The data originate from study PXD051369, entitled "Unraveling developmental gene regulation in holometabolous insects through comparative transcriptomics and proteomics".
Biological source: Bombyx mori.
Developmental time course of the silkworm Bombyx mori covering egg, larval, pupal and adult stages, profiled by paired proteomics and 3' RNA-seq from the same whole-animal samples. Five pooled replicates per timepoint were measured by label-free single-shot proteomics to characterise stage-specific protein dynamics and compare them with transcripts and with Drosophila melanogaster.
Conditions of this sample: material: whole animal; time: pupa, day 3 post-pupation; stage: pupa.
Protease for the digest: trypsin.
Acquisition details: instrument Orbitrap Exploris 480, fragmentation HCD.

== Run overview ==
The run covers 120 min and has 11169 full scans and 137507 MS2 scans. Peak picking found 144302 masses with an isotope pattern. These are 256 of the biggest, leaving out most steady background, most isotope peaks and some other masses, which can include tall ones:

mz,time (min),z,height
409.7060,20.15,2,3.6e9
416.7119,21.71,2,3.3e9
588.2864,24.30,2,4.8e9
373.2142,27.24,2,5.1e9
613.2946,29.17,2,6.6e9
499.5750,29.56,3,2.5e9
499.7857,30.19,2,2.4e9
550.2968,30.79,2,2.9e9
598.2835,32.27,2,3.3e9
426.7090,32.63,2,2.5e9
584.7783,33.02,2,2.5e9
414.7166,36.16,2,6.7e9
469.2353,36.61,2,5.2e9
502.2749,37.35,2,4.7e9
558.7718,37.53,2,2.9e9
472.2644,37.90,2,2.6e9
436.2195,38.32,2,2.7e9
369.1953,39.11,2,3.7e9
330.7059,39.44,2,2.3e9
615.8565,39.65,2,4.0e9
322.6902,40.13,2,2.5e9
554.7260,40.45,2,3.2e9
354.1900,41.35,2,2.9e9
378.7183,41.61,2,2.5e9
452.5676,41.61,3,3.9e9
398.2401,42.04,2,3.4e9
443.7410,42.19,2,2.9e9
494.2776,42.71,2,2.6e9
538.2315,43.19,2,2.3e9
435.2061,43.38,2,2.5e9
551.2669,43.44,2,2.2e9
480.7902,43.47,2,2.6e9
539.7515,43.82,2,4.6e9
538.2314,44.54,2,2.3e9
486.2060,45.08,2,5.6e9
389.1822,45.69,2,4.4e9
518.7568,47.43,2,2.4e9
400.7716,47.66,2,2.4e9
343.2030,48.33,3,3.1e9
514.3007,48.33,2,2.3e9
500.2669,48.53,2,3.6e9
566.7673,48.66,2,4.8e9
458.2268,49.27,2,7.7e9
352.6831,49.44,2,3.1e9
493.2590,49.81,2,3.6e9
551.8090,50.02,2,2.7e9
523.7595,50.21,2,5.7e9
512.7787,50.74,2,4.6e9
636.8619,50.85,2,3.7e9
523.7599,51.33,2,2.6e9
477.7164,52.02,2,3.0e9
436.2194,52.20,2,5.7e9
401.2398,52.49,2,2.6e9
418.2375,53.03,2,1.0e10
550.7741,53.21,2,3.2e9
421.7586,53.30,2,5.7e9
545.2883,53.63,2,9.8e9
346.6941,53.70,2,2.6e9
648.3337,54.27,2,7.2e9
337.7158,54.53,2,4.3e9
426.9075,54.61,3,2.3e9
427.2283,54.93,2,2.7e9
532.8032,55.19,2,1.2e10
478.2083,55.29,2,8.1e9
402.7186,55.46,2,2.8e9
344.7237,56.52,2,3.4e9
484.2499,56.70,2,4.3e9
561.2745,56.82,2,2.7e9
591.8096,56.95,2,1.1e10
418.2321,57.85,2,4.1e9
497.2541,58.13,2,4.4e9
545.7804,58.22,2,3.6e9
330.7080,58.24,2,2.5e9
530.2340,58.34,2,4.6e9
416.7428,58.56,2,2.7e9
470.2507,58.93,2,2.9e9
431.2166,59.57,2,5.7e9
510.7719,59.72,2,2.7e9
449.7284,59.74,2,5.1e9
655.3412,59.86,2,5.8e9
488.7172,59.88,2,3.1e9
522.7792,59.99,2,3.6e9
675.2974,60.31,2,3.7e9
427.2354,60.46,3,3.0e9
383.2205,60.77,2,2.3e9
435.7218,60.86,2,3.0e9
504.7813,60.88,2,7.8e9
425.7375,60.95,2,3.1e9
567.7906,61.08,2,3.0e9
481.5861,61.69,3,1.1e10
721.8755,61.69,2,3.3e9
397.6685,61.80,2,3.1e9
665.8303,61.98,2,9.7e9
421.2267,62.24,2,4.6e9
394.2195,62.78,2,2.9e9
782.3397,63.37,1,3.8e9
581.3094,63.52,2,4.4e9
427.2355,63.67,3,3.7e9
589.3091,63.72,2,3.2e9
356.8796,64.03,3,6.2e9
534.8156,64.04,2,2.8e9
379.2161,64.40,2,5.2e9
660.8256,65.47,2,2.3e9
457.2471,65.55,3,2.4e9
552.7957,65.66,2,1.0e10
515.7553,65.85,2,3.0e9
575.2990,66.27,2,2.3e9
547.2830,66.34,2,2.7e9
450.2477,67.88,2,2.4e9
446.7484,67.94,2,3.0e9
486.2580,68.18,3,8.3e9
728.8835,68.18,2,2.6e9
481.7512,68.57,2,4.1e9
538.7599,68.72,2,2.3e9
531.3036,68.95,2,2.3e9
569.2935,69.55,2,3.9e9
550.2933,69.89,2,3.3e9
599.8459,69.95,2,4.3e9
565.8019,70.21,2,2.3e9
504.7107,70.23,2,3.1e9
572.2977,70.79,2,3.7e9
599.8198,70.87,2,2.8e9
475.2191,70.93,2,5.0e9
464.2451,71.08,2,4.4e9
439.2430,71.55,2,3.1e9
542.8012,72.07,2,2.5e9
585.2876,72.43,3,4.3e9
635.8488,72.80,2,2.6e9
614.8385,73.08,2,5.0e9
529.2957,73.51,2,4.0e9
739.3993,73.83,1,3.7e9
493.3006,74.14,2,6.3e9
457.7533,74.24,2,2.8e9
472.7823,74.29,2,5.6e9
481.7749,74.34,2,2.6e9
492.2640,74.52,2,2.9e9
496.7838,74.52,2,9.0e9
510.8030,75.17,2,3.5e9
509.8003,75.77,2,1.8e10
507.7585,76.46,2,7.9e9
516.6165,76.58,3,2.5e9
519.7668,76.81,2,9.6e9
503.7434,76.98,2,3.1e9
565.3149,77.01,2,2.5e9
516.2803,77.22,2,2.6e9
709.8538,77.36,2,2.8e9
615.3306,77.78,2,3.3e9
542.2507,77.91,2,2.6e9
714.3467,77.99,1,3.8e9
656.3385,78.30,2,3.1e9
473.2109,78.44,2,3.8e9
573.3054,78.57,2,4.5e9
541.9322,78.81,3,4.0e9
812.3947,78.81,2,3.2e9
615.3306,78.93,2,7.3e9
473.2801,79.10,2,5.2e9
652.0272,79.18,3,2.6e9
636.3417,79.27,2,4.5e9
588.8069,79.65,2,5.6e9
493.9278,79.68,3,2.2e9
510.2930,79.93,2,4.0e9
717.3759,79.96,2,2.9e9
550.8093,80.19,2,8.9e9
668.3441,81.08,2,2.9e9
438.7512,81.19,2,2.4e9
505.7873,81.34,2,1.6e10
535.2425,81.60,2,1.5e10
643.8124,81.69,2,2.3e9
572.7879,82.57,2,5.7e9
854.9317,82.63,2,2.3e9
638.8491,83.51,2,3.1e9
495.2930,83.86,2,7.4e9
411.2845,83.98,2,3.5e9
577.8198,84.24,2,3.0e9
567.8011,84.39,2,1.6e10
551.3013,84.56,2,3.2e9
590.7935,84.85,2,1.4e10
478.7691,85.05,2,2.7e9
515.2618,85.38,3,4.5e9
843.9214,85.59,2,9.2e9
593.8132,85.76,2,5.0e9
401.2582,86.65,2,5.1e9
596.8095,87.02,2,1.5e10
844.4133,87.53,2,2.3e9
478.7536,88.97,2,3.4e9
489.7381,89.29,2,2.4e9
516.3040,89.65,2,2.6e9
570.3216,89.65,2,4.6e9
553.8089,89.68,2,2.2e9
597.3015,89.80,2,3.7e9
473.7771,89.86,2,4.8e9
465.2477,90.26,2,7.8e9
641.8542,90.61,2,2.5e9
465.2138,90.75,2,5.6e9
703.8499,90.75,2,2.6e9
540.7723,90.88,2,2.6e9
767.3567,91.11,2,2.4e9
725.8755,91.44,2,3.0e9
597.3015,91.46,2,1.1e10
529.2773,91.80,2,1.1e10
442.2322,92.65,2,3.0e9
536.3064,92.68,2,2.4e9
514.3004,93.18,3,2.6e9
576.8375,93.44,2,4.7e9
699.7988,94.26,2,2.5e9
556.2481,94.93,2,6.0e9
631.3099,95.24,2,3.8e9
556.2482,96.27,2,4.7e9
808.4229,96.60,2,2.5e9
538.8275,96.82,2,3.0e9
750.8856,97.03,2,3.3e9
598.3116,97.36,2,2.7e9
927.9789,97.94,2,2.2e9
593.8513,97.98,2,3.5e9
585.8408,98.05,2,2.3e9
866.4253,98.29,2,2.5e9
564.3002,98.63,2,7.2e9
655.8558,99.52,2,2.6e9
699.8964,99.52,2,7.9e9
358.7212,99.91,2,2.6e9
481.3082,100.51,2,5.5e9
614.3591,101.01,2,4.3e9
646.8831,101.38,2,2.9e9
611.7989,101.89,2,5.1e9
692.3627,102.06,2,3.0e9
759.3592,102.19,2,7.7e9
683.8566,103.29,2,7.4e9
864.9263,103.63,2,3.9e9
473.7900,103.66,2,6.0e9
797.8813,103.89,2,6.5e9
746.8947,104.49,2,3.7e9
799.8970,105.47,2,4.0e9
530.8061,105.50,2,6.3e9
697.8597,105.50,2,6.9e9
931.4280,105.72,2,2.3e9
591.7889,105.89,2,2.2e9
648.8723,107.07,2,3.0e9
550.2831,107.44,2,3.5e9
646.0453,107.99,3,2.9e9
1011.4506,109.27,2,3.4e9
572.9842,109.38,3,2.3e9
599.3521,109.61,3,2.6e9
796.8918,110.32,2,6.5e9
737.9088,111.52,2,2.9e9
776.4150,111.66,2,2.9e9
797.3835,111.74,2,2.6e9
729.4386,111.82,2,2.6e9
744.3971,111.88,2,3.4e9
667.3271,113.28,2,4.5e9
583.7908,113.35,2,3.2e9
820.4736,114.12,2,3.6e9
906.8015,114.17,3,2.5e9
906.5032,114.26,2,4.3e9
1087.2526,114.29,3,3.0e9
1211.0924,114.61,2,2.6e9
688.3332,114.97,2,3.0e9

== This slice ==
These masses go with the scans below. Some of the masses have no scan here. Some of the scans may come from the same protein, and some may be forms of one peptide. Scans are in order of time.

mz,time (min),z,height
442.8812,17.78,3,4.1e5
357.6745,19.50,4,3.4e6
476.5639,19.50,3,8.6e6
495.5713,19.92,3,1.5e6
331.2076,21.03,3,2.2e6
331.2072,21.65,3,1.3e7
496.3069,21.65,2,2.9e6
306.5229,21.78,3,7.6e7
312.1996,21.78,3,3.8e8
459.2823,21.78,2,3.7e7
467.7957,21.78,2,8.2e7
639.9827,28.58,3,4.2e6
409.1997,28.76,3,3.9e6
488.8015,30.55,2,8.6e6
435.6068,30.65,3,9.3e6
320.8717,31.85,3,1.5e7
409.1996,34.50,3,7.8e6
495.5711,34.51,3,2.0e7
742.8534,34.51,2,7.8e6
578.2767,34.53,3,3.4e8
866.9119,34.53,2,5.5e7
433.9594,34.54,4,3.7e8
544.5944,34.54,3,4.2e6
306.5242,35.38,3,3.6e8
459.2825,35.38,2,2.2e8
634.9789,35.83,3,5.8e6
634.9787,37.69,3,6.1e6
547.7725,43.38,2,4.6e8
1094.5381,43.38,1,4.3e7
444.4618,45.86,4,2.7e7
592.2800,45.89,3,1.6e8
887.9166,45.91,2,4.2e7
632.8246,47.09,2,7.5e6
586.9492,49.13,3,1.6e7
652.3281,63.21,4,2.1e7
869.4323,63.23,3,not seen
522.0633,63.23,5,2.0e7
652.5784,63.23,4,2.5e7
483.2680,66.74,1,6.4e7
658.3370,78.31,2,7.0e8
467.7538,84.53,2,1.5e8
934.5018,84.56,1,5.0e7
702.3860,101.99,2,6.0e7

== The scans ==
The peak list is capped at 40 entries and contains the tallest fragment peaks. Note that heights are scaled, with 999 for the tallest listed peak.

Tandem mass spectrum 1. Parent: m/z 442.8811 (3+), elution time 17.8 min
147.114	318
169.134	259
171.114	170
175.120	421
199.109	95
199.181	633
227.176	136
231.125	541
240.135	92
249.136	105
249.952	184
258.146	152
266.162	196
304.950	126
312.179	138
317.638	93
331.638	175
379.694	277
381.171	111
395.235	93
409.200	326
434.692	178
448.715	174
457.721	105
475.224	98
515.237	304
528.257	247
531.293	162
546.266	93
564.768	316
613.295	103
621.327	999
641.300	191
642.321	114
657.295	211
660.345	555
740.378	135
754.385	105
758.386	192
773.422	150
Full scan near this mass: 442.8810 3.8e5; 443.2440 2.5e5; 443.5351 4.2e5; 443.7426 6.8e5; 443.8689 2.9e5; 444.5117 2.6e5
Ranking:
- TPVDEKESEHR - 0.99
Protein: Chitinase-like protein EN03 (EN03, Q9GV28)
Peak assignments:
ion	m/z
a(2)	171.114
y(1)	175.120
b(2)	199.109
y(2)	312.179
y(10)^3	409.200
y(7)-H2O^2	448.715
y(7)^2	457.721
y(8)^2	515.237
y(4)	528.257
y(9)^2	564.768
y(10)^2	613.295
y(5)	657.295

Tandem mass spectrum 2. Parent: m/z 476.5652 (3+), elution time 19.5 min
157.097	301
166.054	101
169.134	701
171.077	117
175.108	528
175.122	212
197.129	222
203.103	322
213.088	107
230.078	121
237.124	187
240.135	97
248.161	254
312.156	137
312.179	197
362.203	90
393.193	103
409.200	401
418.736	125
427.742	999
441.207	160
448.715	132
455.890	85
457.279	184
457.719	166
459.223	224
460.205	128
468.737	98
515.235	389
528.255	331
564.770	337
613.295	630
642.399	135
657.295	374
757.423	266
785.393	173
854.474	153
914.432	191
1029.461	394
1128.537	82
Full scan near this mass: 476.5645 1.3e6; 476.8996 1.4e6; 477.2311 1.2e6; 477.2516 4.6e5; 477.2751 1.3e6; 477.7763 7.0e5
Against scan 1, this peptide measures about 101.05 Da heavier. Shared peaks include scan 1's y(2), y(4), y(5), y(7)^2, y(8)^2, y(9)^2, y(10)^2 and y(10)^3.
Ranking:
- TTPVDEKESEHR - 0.99
Protein: Chitinase-like protein EN03 (EN03, Q9GV28)
Peak assignments:
ion	m/z
internal PV-CO	169.134
a(2)	175.108
y(1)	175.122
internal PV	197.129
b(2)	203.103
internal PVD	312.156
y(2)	312.179
y(10)^3	409.200
y(7)-H2O^2	448.715
y(7)^2	457.719
y(8)^2	515.235
y(4)	528.255
y(9)^2	564.770
y(10)^2	613.295
y(5)	657.295
y(6)	785.393
y(7)	914.432
y(8)	1029.461
y(9)	1128.537

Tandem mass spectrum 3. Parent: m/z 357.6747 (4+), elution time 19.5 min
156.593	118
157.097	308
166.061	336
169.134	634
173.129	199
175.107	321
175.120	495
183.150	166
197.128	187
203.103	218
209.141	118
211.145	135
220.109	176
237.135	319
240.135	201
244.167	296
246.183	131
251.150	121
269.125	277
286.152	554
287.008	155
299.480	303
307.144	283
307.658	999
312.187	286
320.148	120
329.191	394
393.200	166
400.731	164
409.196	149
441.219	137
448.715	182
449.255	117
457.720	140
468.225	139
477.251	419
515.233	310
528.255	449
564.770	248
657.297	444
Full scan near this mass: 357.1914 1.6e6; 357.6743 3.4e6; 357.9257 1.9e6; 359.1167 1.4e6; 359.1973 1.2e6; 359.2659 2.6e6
Same neutral mass as scan 2, in a different charge state and at about the same time. Shared peaks include that scan's b(2), y(1), y(4), y(5), y(7)^2, y(8)^2, y(9)^2 and y(10)^3.
Ranking:
- TTPVDEKESEHR - 0.99
Protein: Chitinase-like protein EN03 (EN03, Q9GV28)
Peak assignments:
ion	m/z
y(2)^2	156.593
a(2)	175.107
y(1)	175.120
b(2)	203.103
y(5)-H2O^2	320.148
y(6)^2	393.200
y(10)^3	409.196
y(3)	441.219
y(7)-H2O^2	448.715
y(7)^2	457.720
y(8)^2	515.233
y(4)	528.255
y(9)^2	564.770
y(5)	657.297

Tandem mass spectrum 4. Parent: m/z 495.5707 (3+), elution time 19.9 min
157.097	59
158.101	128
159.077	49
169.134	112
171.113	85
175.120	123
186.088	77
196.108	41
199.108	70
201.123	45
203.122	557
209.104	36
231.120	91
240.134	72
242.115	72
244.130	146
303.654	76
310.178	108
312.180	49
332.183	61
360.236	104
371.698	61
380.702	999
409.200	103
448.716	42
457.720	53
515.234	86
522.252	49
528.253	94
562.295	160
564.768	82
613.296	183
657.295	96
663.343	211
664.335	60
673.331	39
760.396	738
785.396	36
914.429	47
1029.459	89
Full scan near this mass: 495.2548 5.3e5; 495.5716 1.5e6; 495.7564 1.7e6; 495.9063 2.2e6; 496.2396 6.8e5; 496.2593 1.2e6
Against scan 2, this peptide measures about 57.02 Da heavier. Shared peaks include that scan's y(6), y(7), y(7)^2, y(8), y(8)^2, y(9)^2, y(10)^2 and y(10)^3.
Ranking:
- GTTPVDEKESEHR - 0.99
Protein: Chitinase-like protein EN03 (EN03, Q9GV28)
Peak assignments:
ion	m/z
b(2)	159.077
y(1)	175.120
b(3)-H2O	242.115
y(2)	312.180
y(10)^3	409.200
y(7)-H2O^2	448.716
y(7)^2	457.720
y(8)^2	515.234
y(4)	528.253
y(9)^2	564.768
y(10)^2	613.296
y(5)	657.295
y(6)	785.396
y(7)	914.429
y(8)	1029.459

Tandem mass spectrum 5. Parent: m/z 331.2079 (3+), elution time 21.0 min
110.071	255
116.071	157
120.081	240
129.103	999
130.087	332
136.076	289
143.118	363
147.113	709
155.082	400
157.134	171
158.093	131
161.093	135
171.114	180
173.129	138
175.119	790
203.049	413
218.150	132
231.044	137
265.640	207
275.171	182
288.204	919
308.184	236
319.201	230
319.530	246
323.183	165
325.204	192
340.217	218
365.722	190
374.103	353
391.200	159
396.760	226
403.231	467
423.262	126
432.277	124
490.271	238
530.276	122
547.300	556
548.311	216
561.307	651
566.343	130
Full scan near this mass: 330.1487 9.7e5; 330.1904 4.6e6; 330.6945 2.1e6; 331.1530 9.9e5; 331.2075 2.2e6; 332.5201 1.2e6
Ranking:
- QALIHK[+57.0215]PK - 0.40
- QALIH[+57.0215]KPK - 0.30
The site of the modification is ambiguous.
Protein: Chitinase-like protein EN03 (EN03, Q9GV28), if the peptide is right
Peak assignments under the best match:
ion	m/z
imm(H)	110.071
y(1)-H2O	129.103
y(1)-NH3	130.087
y(1)	147.113
precursor-H2O^3	325.204
y(5)^2	340.217
b(6)-H2O^2	365.722
y(6)^2	396.760
y(7)^2	432.277
y(4)	566.343

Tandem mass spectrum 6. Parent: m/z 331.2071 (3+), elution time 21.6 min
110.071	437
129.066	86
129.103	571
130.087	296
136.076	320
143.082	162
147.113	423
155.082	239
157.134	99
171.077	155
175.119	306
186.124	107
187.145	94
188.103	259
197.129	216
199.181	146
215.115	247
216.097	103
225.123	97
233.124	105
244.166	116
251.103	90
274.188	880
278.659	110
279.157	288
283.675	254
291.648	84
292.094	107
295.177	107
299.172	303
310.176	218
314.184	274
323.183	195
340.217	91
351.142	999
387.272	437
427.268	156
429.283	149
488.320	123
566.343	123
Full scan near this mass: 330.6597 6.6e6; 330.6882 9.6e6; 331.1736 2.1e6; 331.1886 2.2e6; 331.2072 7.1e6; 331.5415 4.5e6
Ranking:
- QALIHK[+57.0215]PK - 0.75
Protein: Chitinase-like protein EN03 (EN03, Q9GV28), if the peptide is right
Peak assignments:
ion	m/z
imm(H)	110.071
y(1)-H2O	129.103
y(1)-NH3	130.087
y(1)	147.113
y(2)	244.166
y(4)^2	283.675
b(3)-H2O	295.177
y(5)^2	340.217
y(3)	429.283
y(4)	566.343

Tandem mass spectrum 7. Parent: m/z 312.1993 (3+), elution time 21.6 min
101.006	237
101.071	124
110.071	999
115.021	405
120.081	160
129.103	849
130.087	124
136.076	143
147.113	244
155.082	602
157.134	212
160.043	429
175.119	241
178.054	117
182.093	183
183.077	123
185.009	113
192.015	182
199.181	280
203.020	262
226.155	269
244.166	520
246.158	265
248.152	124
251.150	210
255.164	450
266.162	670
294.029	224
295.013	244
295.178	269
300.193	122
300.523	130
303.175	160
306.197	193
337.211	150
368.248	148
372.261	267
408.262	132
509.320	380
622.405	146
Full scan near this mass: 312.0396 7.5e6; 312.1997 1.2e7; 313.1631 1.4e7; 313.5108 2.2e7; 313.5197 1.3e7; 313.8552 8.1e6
Ranking:
- QALIHKPK - 0.99
Protein: Chitinase-like protein EN03 (EN03, Q9GV28)
Peak assignments:
ion	m/z
a(1)	101.071
imm(H)	110.071
y(1)-H2O	129.103
y(1)-NH3	130.087
y(1)	147.113
b(2)-H2O	182.093
b(2)-NH3	183.077
y(2)-H2O	226.155
y(2)	244.166
internal IH	251.150
y(4)^2	255.164
internal HK	266.162
b(3)-H2O	295.178
precursor-H2O^3	306.197
b(6)-H2O^2	337.211
y(6)^2	368.248
y(3)	372.261
b(4)-H2O	408.262
y(4)	509.320
y(5)	622.405

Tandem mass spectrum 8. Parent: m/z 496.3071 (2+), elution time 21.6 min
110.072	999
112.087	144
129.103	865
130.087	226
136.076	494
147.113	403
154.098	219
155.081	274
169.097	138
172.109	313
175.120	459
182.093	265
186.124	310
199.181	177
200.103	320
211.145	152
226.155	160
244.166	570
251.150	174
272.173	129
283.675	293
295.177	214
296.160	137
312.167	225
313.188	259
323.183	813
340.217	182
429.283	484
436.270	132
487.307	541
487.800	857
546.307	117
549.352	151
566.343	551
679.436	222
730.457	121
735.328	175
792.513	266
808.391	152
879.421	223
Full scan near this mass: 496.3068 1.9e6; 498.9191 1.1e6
Against scan 7, the neutral mass is about 57.02 Da heavier. Shared peaks include that scan's y(1) and y(2). Shifted by that mass, divided by the ion's charge: scan 7's y(3) to 429.283, y(4) to 566.343, y(4)^2 to 283.675.
Ranking:
- QALIHK[+57.0215]PK - 0.90
Protein: Chitinase-like protein EN03 (EN03, Q9GV28)
Peak assignments:
ion	m/z
imm(H)	110.072
y(1)-H2O	129.103
y(1)-NH3	130.087
y(1)	147.113
a(2)	172.109
b(2)-H2O	182.093
b(2)	200.103
y(2)-H2O	226.155
y(2)	244.166
internal IH	251.150
y(4)^2	283.675
b(3)-H2O	295.177
b(3)-NH3	296.160
b(3)	313.188
internal HK[+57.0215]	323.183
y(5)^2	340.217
y(3)	429.283
internal IHK[+57.0215]	436.270
precursor-H2O^2	487.307
b(5)-NH3	546.307
internal LIHK[+57.0215]	549.352
y(4)	566.343
y(6)	792.513

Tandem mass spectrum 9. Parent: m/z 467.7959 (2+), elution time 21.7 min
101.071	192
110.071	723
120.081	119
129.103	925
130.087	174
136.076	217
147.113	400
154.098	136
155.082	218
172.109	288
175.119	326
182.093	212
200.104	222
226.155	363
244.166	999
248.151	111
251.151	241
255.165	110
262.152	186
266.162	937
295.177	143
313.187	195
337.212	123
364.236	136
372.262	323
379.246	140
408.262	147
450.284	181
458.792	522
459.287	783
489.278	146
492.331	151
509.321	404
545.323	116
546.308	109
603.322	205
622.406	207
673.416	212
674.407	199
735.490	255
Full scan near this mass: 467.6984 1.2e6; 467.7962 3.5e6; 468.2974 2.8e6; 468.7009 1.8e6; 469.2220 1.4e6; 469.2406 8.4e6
The same neutral mass as scan 7, in a different charge state and at about the same time. Shared peaks include scan 7's y(1), y(2), y(3), y(4), y(4)^2 and y(5).
Ranking:
- QALIHKPK - 0.99
Protein: Chitinase-like protein EN03 (EN03, Q9GV28)
Peak assignments:
ion	m/z
a(1)	101.071
imm(H)	110.071
y(1)-H2O	129.103
y(1)-NH3	130.087
y(1)	147.113
a(2)	172.109
b(2)-H2O	182.093
b(2)	200.104
y(2)-H2O	226.155
y(2)	244.166
internal IH	251.151
y(4)^2	255.165
internal HK	266.162
b(3)-H2O	295.177
b(3)	313.187
b(6)-H2O^2	337.212
internal LIH	364.236
y(3)	372.262
internal IHK	379.246
b(4)-H2O	408.262
precursor-H2O^2	458.792
precursor-NH3^2	459.287
internal LIHK	492.331
y(4)	509.321
b(5)-H2O	545.323
b(5)-NH3	546.308
y(5)	622.406
b(6)-H2O	673.416
y(6)	735.490

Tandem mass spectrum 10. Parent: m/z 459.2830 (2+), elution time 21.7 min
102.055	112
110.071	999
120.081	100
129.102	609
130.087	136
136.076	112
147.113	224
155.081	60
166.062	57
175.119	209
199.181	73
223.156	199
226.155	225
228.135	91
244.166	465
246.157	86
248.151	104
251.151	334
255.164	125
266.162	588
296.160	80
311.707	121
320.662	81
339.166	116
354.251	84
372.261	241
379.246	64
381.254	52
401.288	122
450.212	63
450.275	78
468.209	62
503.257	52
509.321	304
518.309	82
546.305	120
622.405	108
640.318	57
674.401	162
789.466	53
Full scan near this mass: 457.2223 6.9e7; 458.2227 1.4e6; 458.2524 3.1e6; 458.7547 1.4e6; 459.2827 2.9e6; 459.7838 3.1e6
Relative to scan 7, this peptide measures about 17.02 Da lighter. Recurring here: scan 7's y(1), y(2), y(3), y(4), y(4)^2 and y(5).
Ranking:
- [-17.0265]-QALIHKPK - 0.99
Protein: Chitinase-like protein EN03 (EN03, Q9GV28)
Peak assignments:
ion	m/z
imm(H)	110.071
y(1)-H2O	129.102
y(1)-NH3	130.087
y(1)	147.113
a(2)	155.081
internal IH-CO	223.156
y(2)-H2O	226.155
y(2)	244.166
internal IH	251.151
y(4)^2	255.164
internal HK	266.162
b(3)	296.160
y(5)^2	311.707
y(3)-H2O	354.251
y(3)	372.261
internal IHK	379.246
precursor-H2O^2	450.275
y(4)	509.321
a(5)	518.309
b(5)	546.305
y(5)	622.405
b(6)	674.401

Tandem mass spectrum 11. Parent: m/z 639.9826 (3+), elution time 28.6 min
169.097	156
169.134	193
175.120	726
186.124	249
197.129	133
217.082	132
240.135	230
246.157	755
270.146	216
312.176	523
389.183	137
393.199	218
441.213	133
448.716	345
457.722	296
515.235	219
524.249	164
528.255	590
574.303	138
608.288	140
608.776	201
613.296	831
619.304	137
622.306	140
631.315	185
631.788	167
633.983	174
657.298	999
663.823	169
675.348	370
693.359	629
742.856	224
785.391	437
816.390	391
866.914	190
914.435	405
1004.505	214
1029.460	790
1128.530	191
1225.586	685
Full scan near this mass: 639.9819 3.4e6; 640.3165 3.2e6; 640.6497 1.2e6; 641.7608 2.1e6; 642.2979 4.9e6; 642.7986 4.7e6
Compared with scan 4, this peptide measures about 433.24 Da heavier. Shared peaks include scan 4's y(4), y(5), y(6), y(7), y(7)^2, y(8), y(8)^2 and y(10)^2.
Ranking:
- [+57.0215]-KTFGTTPVDEKESEHR - 0.70
- K[+57.0215]TFGTTPVDEKESEHR - 0.20
The site of the modification is ambiguous.
Protein: Chitinase-like protein EN03 (EN03, Q9GV28)
Peak assignments under the best match:
ion	m/z
internal PV-CO	169.134
y(1)	175.120
b(1)	186.124
internal PV	197.129
internal ES	217.082
b(2)-NH3	270.146
y(2)	312.176
y(6)^2	393.199
y(7)-H2O^2	448.716
y(7)^2	457.722
y(8)^2	515.235
y(4)	528.255
b(5)-H2O	574.303
y(10)^2	613.296
precursor-H2O^3	633.983
y(5)	657.298
y(11)^2	663.823
b(6)-H2O	675.348
b(6)	693.359
y(13)^2	742.856
y(6)	785.391
y(14)^2	816.390
y(15)^2	866.914
y(7)	914.435
b(9)	1004.505
y(8)	1029.460
y(9)	1128.530
y(10)	1225.586

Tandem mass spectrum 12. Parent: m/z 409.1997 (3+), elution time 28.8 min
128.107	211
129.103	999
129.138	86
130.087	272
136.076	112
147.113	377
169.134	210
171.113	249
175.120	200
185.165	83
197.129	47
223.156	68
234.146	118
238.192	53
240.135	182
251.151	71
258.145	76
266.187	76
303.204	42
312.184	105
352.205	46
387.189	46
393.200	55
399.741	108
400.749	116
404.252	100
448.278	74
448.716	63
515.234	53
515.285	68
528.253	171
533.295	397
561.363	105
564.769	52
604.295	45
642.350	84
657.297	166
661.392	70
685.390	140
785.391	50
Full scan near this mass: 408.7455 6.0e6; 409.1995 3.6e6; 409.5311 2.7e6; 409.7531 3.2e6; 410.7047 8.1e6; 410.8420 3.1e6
Relative to scan 1, the neutral mass is about 101.04 Da lighter. Shared peaks include scan 1's y(1), y(4), y(5), y(8)^2 and y(9)^2.
Ranking:
- PVDEKESEHR - 0.99
Protein: Chitinase-like protein EN03 (EN03, Q9GV28)
Peak assignments:
ion	m/z
a(2)	169.134
y(1)	175.120
b(2)	197.129
internal EKE	387.189
y(6)^2	393.200
y(7)-H2O^2	448.716
y(8)^2	515.234
y(4)	528.253
y(9)^2	564.769
y(5)	657.297
y(6)	785.391

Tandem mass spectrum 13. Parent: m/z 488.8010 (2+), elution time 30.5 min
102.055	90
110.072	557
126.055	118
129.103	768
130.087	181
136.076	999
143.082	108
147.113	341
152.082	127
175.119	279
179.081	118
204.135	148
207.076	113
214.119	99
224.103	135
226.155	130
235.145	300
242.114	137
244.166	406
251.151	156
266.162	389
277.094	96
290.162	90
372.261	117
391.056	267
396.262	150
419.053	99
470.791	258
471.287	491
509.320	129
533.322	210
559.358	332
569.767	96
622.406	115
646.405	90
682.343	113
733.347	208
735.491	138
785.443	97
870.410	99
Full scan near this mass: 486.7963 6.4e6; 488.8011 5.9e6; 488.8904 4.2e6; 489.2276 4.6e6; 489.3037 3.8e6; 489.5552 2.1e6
Relative to scan 9, the neutral mass is about 42.01 Da heavier. The peaks in common include that scan's y(1), y(2), y(3), y(4), y(5) and y(6). Shifted by that mass: scan 9's b(2) to 242.114.
Ranking:
- [+42.0106]-QALIHKPK - 0.80
Protein: Chitinase-like protein EN03 (EN03, Q9GV28), if the peptide is right
Peak assignments:
ion	m/z
imm(H)	110.072
y(1)-H2O	129.103
y(1)-NH3	130.087
a(1)	143.082
y(1)	147.113
a(2)	214.119
b(2)-H2O	224.103
y(2)-H2O	226.155
b(2)	242.114
y(2)	244.166
y(3)	372.261
y(4)	509.320
y(5)	622.406
y(6)	735.491

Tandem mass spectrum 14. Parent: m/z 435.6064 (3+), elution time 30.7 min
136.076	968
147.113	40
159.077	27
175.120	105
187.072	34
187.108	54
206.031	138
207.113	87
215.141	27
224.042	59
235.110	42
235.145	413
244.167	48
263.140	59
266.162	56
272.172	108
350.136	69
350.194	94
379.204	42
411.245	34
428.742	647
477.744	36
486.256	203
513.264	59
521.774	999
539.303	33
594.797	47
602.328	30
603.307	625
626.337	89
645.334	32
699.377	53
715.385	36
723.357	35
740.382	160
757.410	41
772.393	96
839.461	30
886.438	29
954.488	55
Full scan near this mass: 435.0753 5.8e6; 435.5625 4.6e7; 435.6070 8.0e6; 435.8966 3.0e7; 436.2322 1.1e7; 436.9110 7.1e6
Ranking: not identified

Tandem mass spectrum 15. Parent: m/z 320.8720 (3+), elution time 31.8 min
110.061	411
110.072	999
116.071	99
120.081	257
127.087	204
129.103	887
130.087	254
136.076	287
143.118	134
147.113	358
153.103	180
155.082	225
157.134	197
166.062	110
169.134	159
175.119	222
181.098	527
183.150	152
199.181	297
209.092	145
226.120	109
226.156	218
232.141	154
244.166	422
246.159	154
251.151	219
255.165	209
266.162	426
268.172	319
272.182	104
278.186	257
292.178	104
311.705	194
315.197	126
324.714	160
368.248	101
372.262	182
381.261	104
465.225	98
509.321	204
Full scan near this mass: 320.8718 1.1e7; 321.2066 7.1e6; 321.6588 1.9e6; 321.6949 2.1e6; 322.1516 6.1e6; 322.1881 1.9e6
Compared with scan 9, the neutral mass is about 26.02 Da heavier. Recurring here: scan 9's y(1), y(2), y(3), y(4) and y(4)^2. Moved by the same mass: scan 9's b(2) to 226.120.
Ranking:
- [+26.0157]-QALIHKPK - 0.85
Protein: Chitinase-like protein EN03 (EN03, Q9GV28)
Peak assignments:
ion	m/z
imm(H)	110.072
a(1)	127.087
y(1)-H2O	129.103
y(1)-NH3	130.087
y(1)	147.113
b(1)	155.082
b(2)-NH3	209.092
b(2)	226.120
y(2)-H2O	226.156
y(2)	244.166
y(4)^2	255.165
y(5)^2	311.705
precursor-NH3^3	315.197
y(6)^2	368.248
y(3)	372.262
y(4)	509.321

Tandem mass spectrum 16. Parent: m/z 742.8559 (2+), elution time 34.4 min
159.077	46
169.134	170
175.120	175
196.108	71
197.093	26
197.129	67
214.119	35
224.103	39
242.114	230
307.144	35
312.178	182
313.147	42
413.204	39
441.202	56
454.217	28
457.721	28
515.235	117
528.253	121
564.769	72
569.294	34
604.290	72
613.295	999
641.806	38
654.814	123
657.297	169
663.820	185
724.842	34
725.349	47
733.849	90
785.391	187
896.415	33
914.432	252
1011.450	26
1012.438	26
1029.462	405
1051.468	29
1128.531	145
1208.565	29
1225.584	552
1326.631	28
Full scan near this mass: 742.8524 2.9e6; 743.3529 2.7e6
Same neutral mass as scan 4, in a different charge state, but 15 min later. Recurring here: that scan's y(5), y(6), y(7), y(7)^2, y(8), y(8)^2, y(9)^2 and y(10)^2.
Ranking:
- GTTPVDEKESEHR - 0.99
Protein: Chitinase-like protein EN03 (EN03, Q9GV28)
Peak assignments:
ion	m/z
b(2)	159.077
internal PV-CO	169.134
y(1)	175.120
internal PV	197.129
b(3)-H2O	242.114
y(2)	312.178
internal TPVD	413.204
internal PVDE	441.202
y(7)^2	457.721
y(8)^2	515.235
y(4)	528.253
y(9)^2	564.769
internal PVDEK	569.294
y(10)-H2O^2	604.290
y(10)^2	613.295
y(11)-H2O^2	654.814
y(5)	657.297
y(11)^2	663.820
precursor-H2O^2	733.849
y(6)	785.391
y(7)	914.432
y(8)-H2O	1011.450
y(8)-NH3	1012.438
y(8)	1029.462
y(9)	1128.531
y(10)-NH3	1208.565
y(10)	1225.584
y(11)	1326.631

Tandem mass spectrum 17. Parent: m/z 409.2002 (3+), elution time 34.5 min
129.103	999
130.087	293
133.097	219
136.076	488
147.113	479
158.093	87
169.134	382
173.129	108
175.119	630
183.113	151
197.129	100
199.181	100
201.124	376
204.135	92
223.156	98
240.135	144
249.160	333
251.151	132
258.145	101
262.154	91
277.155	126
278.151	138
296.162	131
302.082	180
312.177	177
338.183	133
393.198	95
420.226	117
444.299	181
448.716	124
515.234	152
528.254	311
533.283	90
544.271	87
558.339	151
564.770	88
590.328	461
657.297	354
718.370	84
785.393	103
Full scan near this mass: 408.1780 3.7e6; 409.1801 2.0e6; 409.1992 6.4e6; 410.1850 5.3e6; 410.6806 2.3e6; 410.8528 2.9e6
The same precursor as scan 12, but 6 min later. The peaks in common include that scan's b(2), y(1), y(4), y(5), y(6), y(6)^2, y(8)^2 and y(9)^2.
Ranking:
- PVDEKESEHR - 0.99
Protein: Chitinase-like protein EN03 (EN03, Q9GV28)
Peak assignments:
ion	m/z
y(1)-NH3	158.093
a(2)	169.134
y(1)	175.119
b(2)	197.129
y(2)	312.177
y(6)^2	393.198
y(7)-H2O^2	448.716
y(8)^2	515.234
y(4)	528.254
y(9)^2	564.770
y(5)	657.297
y(6)	785.393

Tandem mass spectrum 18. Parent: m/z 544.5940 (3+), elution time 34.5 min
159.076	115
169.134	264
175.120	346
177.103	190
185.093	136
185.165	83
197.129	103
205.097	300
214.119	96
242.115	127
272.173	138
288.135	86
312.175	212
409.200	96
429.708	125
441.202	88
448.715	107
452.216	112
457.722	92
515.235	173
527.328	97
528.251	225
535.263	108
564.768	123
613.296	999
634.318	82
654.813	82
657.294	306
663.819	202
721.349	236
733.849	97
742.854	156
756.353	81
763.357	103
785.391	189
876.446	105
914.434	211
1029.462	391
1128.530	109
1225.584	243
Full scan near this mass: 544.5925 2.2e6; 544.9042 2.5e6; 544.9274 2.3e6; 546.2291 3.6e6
Against scan 16, the neutral mass is about 147.06 Da heavier. The two peak together, so the shorter may have broken off the longer in the ion source. Shared peaks include scan 16's y(7)^2, y(8), y(8)^2, y(9), y(9)^2, y(10), y(10)^2 and y(11)^2.
Ranking:
- FGTTPVDEKESEHR - 0.99
Protein: Chitinase-like protein EN03 (EN03, Q9GV28)
Peak assignments:
ion	m/z
internal GT	159.076
internal PV-CO	169.134
y(1)	175.120
a(2)	177.103
internal PV	197.129
b(2)	205.097
b(3)-H2O	288.135
y(2)	312.175
y(7)-H2O^2	448.715
y(7)^2	457.722
y(8)^2	515.235
y(4)	528.251
y(9)^2	564.768
y(10)^2	613.296
y(11)-H2O^2	654.813
y(5)	657.294
y(11)^2	663.819
y(13)-H2O^2	733.849
y(13)^2	742.854
y(6)	785.391
y(7)	914.434
y(8)	1029.462
y(9)	1128.530
y(10)	1225.584

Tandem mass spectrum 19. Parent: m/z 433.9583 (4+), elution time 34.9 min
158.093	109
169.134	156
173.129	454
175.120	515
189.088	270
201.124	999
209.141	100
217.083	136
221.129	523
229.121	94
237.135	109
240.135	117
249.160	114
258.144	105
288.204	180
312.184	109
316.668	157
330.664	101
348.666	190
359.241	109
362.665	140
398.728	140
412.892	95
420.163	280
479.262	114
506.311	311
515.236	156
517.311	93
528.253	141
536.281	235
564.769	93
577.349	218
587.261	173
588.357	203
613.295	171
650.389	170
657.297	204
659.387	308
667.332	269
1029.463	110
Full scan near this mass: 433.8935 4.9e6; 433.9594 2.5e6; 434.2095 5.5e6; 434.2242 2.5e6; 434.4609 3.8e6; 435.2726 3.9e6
Relative to scan 18, this peptide measures about 101.04 Da heavier. The two peak together, so the shorter may have broken off the longer in the ion source. Recurring here: that scan's y(1), y(4), y(5), y(8), y(8)^2, y(9)^2 and y(10)^2.
Ranking:
- TFGTTPVDEKESEHR - 0.90
Protein: Chitinase-like protein EN03 (EN03, Q9GV28)
Peak assignments:
ion	m/z
y(1)-NH3	158.093
y(1)	175.120
a(2)	221.129
y(8)^2	515.236
y(4)	528.253
y(9)^2	564.769
y(10)^2	613.295
y(5)	657.297
y(8)	1029.463

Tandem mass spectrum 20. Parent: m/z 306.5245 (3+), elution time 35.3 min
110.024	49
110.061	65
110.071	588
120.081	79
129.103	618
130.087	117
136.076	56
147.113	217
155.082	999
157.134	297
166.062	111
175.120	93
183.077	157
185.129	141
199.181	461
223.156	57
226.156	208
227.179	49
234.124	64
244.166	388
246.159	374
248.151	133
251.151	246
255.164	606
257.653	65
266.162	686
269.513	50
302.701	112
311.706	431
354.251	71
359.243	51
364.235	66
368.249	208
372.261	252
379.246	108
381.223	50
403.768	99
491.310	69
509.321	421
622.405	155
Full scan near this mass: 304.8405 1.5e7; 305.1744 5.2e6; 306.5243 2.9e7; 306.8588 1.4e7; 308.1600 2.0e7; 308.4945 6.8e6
The same neutral mass as scan 10, at another charge, but 14 min later. Shared peaks include scan 10's y(1), y(2), y(3), y(4), y(4)^2, y(5) and y(5)^2.
Ranking:
- [-17.0265]-QALIHKPK - 0.99
Protein: Chitinase-like protein EN03 (EN03, Q9GV28)
Peak assignments:
ion	m/z
imm(H)	110.071
y(1)-H2O	129.103
y(1)-NH3	130.087
y(1)	147.113
a(2)	155.082
internal AL-CO	157.134
b(2)	183.077
internal AL	185.129
internal IH-CO	223.156
y(2)-H2O	226.156
y(2)	244.166
internal IH	251.151
y(4)^2	255.164
internal HK	266.162
y(7)^3	269.513
y(5)^2	311.706
y(3)-H2O	354.251
internal LIH	364.235
y(6)^2	368.249
y(3)	372.261
internal IHK	379.246
y(7)^2	403.768
y(4)-H2O	491.310
y(4)	509.321
y(5)	622.405

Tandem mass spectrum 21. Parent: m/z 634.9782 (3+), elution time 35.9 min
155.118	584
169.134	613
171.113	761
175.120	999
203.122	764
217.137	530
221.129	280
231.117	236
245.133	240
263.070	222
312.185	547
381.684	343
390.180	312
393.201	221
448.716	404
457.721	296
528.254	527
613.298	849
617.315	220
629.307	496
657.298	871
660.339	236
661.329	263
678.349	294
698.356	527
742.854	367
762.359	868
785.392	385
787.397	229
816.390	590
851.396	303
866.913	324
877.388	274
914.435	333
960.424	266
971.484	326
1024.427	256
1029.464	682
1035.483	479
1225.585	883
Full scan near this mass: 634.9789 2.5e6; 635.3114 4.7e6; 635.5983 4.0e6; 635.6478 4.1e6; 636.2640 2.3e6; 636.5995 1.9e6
Compared with scan 19, the neutral mass is about 170.11 Da heavier. The peaks in common include that scan's y(1), y(4), y(5), y(8) and y(10)^2.
Ranking:
- [+42.0106]-KTFGTTPVDEKESEHR - 0.90
Protein: Chitinase-like protein EN03 (EN03, Q9GV28)
Peak assignments:
ion	m/z
b(1)	171.113
y(1)	175.120
y(6)^2	393.201
y(7)-H2O^2	448.716
y(7)^2	457.721
y(4)	528.254
y(10)^2	613.298
precursor-NH3^3	629.307
y(5)	657.298
b(6)-H2O	660.339
b(6)	678.349
y(13)^2	742.854
y(6)	785.392
y(14)^2	816.390
y(15)^2	866.913
y(7)	914.435
b(9)-H2O	971.484
y(8)	1029.464
y(10)	1225.585

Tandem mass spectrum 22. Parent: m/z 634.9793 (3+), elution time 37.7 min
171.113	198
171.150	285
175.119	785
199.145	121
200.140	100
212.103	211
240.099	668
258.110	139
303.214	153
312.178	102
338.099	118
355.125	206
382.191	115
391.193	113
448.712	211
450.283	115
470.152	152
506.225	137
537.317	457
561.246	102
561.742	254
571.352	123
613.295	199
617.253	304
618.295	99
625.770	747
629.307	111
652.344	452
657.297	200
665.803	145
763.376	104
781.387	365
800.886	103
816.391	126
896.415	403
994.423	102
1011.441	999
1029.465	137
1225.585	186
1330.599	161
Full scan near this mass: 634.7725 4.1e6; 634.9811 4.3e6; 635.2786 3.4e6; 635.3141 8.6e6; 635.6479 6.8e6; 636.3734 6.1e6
Ranking:
- [+42.0106]-KTFGTTPVDEKESEHR - 0.40
Protein: Chitinase-like protein EN03 (EN03, Q9GV28), if the peptide is right
Peak assignments:
ion	m/z
b(1)	171.113
y(1)	175.119
y(2)	312.178
y(7)-H2O^2	448.712
y(8)-H2O^2	506.225
y(10)^2	613.295
precursor-NH3^3	629.307
y(5)	657.297
y(14)^2	816.391
y(8)	1029.465
y(10)	1225.585

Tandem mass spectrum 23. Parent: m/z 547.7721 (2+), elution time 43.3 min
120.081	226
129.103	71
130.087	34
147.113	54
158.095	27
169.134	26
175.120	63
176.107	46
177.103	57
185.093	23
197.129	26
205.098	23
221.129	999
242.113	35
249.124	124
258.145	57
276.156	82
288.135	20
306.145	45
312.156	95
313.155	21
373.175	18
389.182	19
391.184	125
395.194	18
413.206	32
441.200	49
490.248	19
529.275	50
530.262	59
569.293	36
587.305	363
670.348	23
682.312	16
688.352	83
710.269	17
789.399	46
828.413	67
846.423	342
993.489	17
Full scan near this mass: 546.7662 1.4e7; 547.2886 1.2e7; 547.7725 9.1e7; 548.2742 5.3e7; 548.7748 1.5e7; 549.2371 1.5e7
Ranking:
- TFGTTPVDEK - 0.99
Protein: Chitinase-like protein EN03 (EN03, Q9GV28)
Peak assignments:
ion	m/z
imm(F)	120.081
y(1)-H2O	129.103
y(1)-NH3	130.087
y(1)	147.113
internal PV-CO	169.134
internal FG-CO	177.103
internal PV	197.129
internal FG	205.098
a(2)	221.129
b(2)	249.124
y(2)-H2O	258.145
y(2)	276.156
b(3)-H2O	288.135
b(3)	306.145
internal PVD	312.156
y(3)-H2O	373.175
b(4)-H2O	389.182
y(3)	391.184
internal TPVD	413.206
internal PVDE	441.200
y(4)	490.248
y(5)-H2O	569.293
y(5)	587.305
y(6)-H2O	670.348
y(6)	688.352
y(7)	789.399
y(8)-H2O	828.413
y(8)	846.423
y(9)	993.489

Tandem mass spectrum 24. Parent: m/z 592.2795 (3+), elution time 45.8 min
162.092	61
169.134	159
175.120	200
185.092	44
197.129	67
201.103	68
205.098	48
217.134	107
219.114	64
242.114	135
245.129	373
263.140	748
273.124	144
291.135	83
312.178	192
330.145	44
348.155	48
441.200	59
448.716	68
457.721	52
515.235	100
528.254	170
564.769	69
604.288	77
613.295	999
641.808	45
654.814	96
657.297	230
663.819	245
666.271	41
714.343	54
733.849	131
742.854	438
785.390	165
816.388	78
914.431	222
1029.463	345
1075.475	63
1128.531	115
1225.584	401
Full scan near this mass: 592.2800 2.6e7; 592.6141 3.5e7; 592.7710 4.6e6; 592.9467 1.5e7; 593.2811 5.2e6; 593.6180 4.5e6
Against scan 19, this peptide measures about 42.01 Da heavier. Recurring here: that scan's y(1), y(4), y(5), y(8), y(8)^2, y(9)^2 and y(10)^2.
Ranking:
- [+42.0106]-TFGTTPVDEKESEHR - 0.85
Protein: Chitinase-like protein EN03 (EN03, Q9GV28)
Peak assignments:
ion	m/z
internal PV-CO	169.134
y(1)	175.120
internal PV	197.129
internal FG	205.098
a(2)	263.140
b(2)-H2O	273.124
b(2)	291.135
y(2)	312.178
b(3)-H2O	330.145
b(3)	348.155
internal PVDE	441.200
y(7)-H2O^2	448.716
y(7)^2	457.721
y(8)^2	515.235
y(4)	528.254
y(9)^2	564.769
y(10)-H2O^2	604.288
y(10)^2	613.295
y(11)-H2O^2	654.814
y(5)	657.297
y(11)^2	663.819
y(12)^2	714.343
y(13)-H2O^2	733.849
y(13)^2	742.854
y(6)	785.390
y(14)^2	816.388
y(7)	914.431
y(8)	1029.463
y(9)	1128.531
y(10)	1225.584

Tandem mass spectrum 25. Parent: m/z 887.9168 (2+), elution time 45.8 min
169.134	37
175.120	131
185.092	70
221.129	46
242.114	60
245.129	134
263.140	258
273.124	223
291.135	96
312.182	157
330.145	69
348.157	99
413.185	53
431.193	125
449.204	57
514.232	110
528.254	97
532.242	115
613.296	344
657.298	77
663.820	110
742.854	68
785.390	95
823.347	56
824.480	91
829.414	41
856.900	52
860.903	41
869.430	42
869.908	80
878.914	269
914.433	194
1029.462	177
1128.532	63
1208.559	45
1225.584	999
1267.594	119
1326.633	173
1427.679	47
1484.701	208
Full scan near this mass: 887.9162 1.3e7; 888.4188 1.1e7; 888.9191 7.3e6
The same neutral mass as scan 24, at another charge and at about the same time. Shared peaks include that scan's y(6), y(7), y(8), y(9), y(10), y(10)^2, y(11)^2 and y(13)^2.
Ranking:
- [+42.0106]-TFGTTPVDEKESEHR - 0.80
Protein: Chitinase-like protein EN03 (EN03, Q9GV28), if the peptide is right
Peak assignments:
ion	m/z
y(1)	175.120
a(2)	263.140
b(2)-H2O	273.124
b(2)	291.135
y(2)	312.182
b(3)-H2O	330.145
b(3)	348.157
b(4)-H2O	431.193
b(4)	449.204
y(4)	528.254
b(5)-H2O	532.242
y(10)^2	613.296
y(5)	657.298
y(11)^2	663.820
y(13)^2	742.854
y(6)	785.390
precursor-H2O^2	878.914
y(7)	914.433
y(8)	1029.462
y(9)	1128.532
y(10)-NH3	1208.559
y(10)	1225.584
y(11)	1326.633
y(12)	1427.679
y(13)	1484.701

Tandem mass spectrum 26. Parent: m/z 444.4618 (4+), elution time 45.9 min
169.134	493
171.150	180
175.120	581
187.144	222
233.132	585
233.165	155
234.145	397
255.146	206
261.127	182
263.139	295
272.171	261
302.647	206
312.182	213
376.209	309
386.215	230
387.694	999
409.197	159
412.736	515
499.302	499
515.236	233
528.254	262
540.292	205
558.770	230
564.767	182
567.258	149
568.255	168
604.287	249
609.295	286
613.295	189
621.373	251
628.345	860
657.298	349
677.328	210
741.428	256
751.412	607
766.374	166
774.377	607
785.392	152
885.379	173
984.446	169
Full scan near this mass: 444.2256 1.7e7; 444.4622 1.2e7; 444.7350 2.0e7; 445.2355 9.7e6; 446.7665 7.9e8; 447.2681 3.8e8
The same neutral mass as scan 24, in a different charge state and at about the same time. Shared peaks include that scan's y(1), y(2), y(4), y(5), y(6), y(8)^2, y(9)^2 and y(10)^2.
Ranking:
- [+42.0106]-TFGTTPVDEKESEHR - 0.80
Protein: Chitinase-like protein EN03 (EN03, Q9GV28), if the peptide is right
Peak assignments:
ion	m/z
y(1)	175.120
a(2)	263.139
y(2)	312.182
y(10)^3	409.197
y(8)^2	515.236
y(4)	528.254
y(9)^2	564.767
y(10)-H2O^2	604.287
y(10)^2	613.295
y(5)	657.298
y(6)	785.392

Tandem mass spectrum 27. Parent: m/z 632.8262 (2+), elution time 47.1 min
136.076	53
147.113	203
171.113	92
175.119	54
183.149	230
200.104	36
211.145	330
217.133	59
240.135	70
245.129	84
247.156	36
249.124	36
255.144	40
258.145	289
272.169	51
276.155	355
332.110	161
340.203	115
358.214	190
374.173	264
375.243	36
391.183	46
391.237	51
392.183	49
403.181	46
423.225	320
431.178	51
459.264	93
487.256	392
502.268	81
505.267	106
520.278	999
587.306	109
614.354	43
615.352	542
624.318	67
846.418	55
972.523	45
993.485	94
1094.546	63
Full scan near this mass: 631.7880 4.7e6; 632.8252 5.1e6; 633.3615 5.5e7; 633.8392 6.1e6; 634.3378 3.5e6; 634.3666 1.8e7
Compared with scan 21, this peptide measures about 638.27 Da lighter. The peaks in common include scan 21's b(1). Moved by the same mass: scan 21's y(6) to 147.113 (y(1) here), y(7) to 276.155 (y(2) here), y(8) to 391.183 (y(3) here), y(10) to 587.306 (y(5) here).
Ranking:
- [+42.0106]-KTFGTTPVDEK - 0.90
Protein: Chitinase-like protein EN03 (EN03, Q9GV28)
Peak assignments:
ion	m/z
y(1)	147.113
b(1)	171.113
y(2)-H2O	258.145
y(2)	276.155
y(3)	391.183
a(3)	391.237
y(5)	587.306
precursor-NH3^2	624.318
y(8)	846.418
y(9)	993.485
y(10)	1094.546

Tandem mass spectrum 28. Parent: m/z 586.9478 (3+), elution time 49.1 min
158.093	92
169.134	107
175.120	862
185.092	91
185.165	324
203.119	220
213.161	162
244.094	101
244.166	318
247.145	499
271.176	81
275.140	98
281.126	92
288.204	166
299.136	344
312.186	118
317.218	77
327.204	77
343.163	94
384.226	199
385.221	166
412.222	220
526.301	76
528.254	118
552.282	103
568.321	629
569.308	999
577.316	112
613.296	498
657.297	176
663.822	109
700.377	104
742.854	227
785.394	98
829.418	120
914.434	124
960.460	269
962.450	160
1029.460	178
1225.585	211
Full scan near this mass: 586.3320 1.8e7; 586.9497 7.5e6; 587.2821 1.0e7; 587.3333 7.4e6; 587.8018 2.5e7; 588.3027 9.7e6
Compared with scan 19, the neutral mass is about 26.02 Da heavier. Shared peaks include scan 19's y(1), y(4), y(5), y(8) and y(10)^2.
Ranking:
- [+26.0157]-TFGTTPVDEKESEHR - 0.80
Protein: Chitinase-like protein EN03 (EN03, Q9GV28), if the peptide is right
Peak assignments:
ion	m/z
y(1)-NH3	158.093
y(1)	175.120
a(2)	247.145
b(2)	275.140
y(4)	528.254
y(10)^2	613.296
y(5)	657.297
y(11)^2	663.822
y(13)^2	742.854
y(6)	785.394
y(7)	914.434
y(8)	1029.460
y(10)	1225.585

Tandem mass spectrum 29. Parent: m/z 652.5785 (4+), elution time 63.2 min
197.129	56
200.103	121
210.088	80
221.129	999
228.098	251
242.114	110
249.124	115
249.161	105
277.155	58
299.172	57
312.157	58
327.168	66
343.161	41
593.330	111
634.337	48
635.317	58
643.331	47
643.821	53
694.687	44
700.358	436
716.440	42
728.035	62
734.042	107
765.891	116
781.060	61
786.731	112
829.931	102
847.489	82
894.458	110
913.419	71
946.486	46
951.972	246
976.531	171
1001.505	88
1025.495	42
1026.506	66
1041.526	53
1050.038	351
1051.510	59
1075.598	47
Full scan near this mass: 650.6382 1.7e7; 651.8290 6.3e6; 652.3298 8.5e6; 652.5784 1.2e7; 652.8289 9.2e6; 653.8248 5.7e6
Ranking:
- TFGTTPVDEKESEHREGFTALVR picked at isotope +1 - 0.90
Protein: Chitinase-like protein EN03 (EN03, Q9GV28)
Peak assignments:
ion	m/z
internal PV	197.129
a(2)	221.129
b(2)	249.124
internal PVD	312.157
y(10)^2	593.330
y(18)^3	700.358
y(19)^3	734.042
y(13)^2	765.891
y(21)^3	786.731
y(14)^2	829.931
y(15)^2	894.458
b(16)-H2O^2	913.419
y(16)^2	951.972
y(17)^2	1001.505
y(18)-NH3^2	1041.526
y(18)^2	1050.038

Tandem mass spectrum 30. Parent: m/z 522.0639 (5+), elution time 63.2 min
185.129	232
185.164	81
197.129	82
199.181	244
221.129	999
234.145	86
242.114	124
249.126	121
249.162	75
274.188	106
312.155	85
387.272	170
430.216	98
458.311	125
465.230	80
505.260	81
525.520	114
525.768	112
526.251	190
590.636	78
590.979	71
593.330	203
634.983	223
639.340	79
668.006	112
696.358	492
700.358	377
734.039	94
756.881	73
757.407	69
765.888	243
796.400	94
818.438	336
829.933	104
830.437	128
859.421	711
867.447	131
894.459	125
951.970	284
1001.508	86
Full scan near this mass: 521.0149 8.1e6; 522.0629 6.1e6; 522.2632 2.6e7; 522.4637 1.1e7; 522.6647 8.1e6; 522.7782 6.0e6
Ranking:
- TFGTTPVDEKESEHREGFTALVR - 0.99
Protein: Chitinase-like protein EN03 (EN03, Q9GV28)
Peak assignments:
ion	m/z
internal AL	185.129
internal PV	197.129
a(2)	221.129
b(2)	249.126
y(2)	274.188
internal PVD	312.155
y(3)	387.272
y(4)	458.311
y(10)^2	593.330
y(16)^3	634.983
y(17)^3	668.006
y(18)^3	700.358
y(19)^3	734.039
y(13)-H2O^2	756.881
y(13)^2	765.888
y(14)^2	829.933
y(14)^2 13C	830.437
y(15)^2	894.459
y(16)^2	951.970
y(17)^2	1001.508

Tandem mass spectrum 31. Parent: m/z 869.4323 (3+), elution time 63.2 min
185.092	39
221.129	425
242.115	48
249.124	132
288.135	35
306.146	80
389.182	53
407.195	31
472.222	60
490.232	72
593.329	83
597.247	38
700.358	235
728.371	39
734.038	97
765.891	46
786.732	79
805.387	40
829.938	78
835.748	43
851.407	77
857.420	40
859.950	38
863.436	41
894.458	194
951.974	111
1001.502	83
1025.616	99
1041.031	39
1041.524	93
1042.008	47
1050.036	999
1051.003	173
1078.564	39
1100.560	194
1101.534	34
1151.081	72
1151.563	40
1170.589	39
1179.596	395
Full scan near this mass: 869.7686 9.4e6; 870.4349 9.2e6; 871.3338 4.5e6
The same neutral mass as scan 30, in a different charge state and at about the same time. Recurring here: scan 30's b(2), y(10)^2, y(13)^2, y(14)^2, y(15)^2, y(16)^2 and y(17)^2.
Ranking:
- TFGTTPVDEKESEHREGFTALVR - 0.90
Protein: Chitinase-like protein EN03 (EN03, Q9GV28)
Peak assignments:
ion	m/z
a(2)	221.129
b(2)	249.124
b(3)-H2O	288.135
b(3)	306.146
b(4)-H2O	389.182
b(4)	407.195
b(5)-H2O	490.232
y(10)^2	593.329
y(13)^2	765.891
y(21)^3	786.732
y(14)^2	829.938
y(22)^3	835.748
precursor-H2O^3	863.436
y(15)^2	894.458
y(16)^2	951.974
y(17)^2	1001.502
y(18)-H2O^2	1041.031
y(18)-NH3^2	1041.524
y(18)^2	1050.036
y(19)^2	1100.560
y(20)^2	1151.081
y(21)-H2O^2	1170.589
y(21)^2	1179.596

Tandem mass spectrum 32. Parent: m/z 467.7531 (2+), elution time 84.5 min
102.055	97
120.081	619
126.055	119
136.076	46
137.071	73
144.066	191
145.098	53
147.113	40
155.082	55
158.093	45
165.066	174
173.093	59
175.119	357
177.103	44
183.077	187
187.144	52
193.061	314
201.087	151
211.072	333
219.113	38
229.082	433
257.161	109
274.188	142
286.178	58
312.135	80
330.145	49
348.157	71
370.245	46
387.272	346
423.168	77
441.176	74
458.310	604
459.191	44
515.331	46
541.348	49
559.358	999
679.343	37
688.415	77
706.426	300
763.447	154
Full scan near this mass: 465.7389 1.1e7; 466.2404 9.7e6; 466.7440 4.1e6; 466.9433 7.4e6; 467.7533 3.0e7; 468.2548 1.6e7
Compared with scan 30, this peptide measures about 1671.79 Da lighter. The peaks in common include that scan's y(2), y(3) and y(4).
Ranking:
- [+42.0106]-EGFTALVR - 0.90
Protein: Chitinase-like protein EN03 (EN03, Q9GV28)
Peak assignments:
ion	m/z
imm(E)	102.055
imm(F)	120.081
a(1)	144.066
internal TA-CO	145.098
internal TA-H2O	155.082
y(1)-NH3	158.093
internal TA	173.093
y(1)	175.119
a(2)	201.087
b(2)-H2O	211.072
b(2)	229.082
y(2)-NH3	257.161
y(2)	274.188
internal TAL	286.178
a(3)	348.157
y(3)-NH3	370.245
y(3)	387.272
y(4)	458.310
b(4)-H2O	459.191
y(5)-H2O	541.348
y(5)	559.358
y(6)-H2O	688.415
y(6)	706.426
y(7)	763.447

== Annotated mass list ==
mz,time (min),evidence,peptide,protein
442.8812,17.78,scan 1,TPVDEKESEHR,EN03
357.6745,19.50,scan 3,TTPVDEKESEHR,EN03
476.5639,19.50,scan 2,TTPVDEKESEHR,EN03
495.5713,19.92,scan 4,GTTPVDEKESEHR,EN03
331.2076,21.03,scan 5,QALIHK[+57.0215]PK (only a guess),"EN03, if the peptide is right"
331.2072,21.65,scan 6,QALIHK[+57.0215]PK (uncertain),"EN03, if the peptide is right"
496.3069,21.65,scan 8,QALIHK[+57.0215]PK,EN03
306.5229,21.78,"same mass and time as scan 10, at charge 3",[-17.0265]-QALIHKPK,EN03
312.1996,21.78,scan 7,QALIHKPK,EN03
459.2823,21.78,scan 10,[-17.0265]-QALIHKPK,EN03
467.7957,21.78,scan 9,QALIHKPK,EN03
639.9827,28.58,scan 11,[+57.0215]-KTFGTTPVDEKESEHR (site uncertain),EN03
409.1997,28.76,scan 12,PVDEKESEHR,EN03
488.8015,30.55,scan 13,[+42.0106]-QALIHKPK (uncertain),"EN03, if the peptide is right"
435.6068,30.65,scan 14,unassigned,-
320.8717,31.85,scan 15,[+26.0157]-QALIHKPK,EN03
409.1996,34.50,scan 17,PVDEKESEHR,EN03
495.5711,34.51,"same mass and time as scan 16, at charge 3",GTTPVDEKESEHR,EN03
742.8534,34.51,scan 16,GTTPVDEKESEHR,EN03
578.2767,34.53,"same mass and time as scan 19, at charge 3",TFGTTPVDEKESEHR,EN03
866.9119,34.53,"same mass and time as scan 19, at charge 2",TFGTTPVDEKESEHR,EN03
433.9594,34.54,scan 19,TFGTTPVDEKESEHR,EN03
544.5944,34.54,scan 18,FGTTPVDEKESEHR,EN03
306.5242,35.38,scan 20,[-17.0265]-QALIHKPK,EN03
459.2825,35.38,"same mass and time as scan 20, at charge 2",[-17.0265]-QALIHKPK,EN03
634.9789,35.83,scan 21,[+42.0106]-KTFGTTPVDEKESEHR,EN03
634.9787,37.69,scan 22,[+42.0106]-KTFGTTPVDEKESEHR (only a guess),"EN03, if the peptide is right"
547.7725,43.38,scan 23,TFGTTPVDEK,EN03
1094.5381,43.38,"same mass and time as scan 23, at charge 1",TFGTTPVDEK,EN03
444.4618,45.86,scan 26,[+42.0106]-TFGTTPVDEKESEHR (uncertain),"EN03, if the peptide is right"
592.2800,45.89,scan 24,[+42.0106]-TFGTTPVDEKESEHR,EN03
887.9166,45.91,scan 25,[+42.0106]-TFGTTPVDEKESEHR (uncertain),"EN03, if the peptide is right"
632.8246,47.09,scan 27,[+42.0106]-KTFGTTPVDEK,EN03
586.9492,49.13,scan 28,[+26.0157]-TFGTTPVDEKESEHR (uncertain),"EN03, if the peptide is right"
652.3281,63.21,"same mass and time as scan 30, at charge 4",TFGTTPVDEKESEHREGFTALVR,EN03
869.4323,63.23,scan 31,TFGTTPVDEKESEHREGFTALVR,EN03
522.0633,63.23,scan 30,TFGTTPVDEKESEHREGFTALVR,EN03
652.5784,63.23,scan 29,TFGTTPVDEKESEHREGFTALVR picked at isotope +1,EN03
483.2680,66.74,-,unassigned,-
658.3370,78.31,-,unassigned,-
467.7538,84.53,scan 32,[+42.0106]-EGFTALVR,EN03
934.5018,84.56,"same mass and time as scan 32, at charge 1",[+42.0106]-EGFTALVR,EN03
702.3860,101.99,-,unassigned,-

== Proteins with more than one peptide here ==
- Scans 1, 2, 3, 4, 7, 8, 9, 10, 11, 12, 15, 16, 17, 18, 19, 20, 21, 23, 24, 27, 29, 30, 31 and 32: 12 peptides of Chitinase-like protein EN03 (EN03, Q9GV28). These scans cover residues 174-197 and 201-208 of its 433 residues. Scans 5, 6, 13, 22, 25, 26 and 28 may belong here too.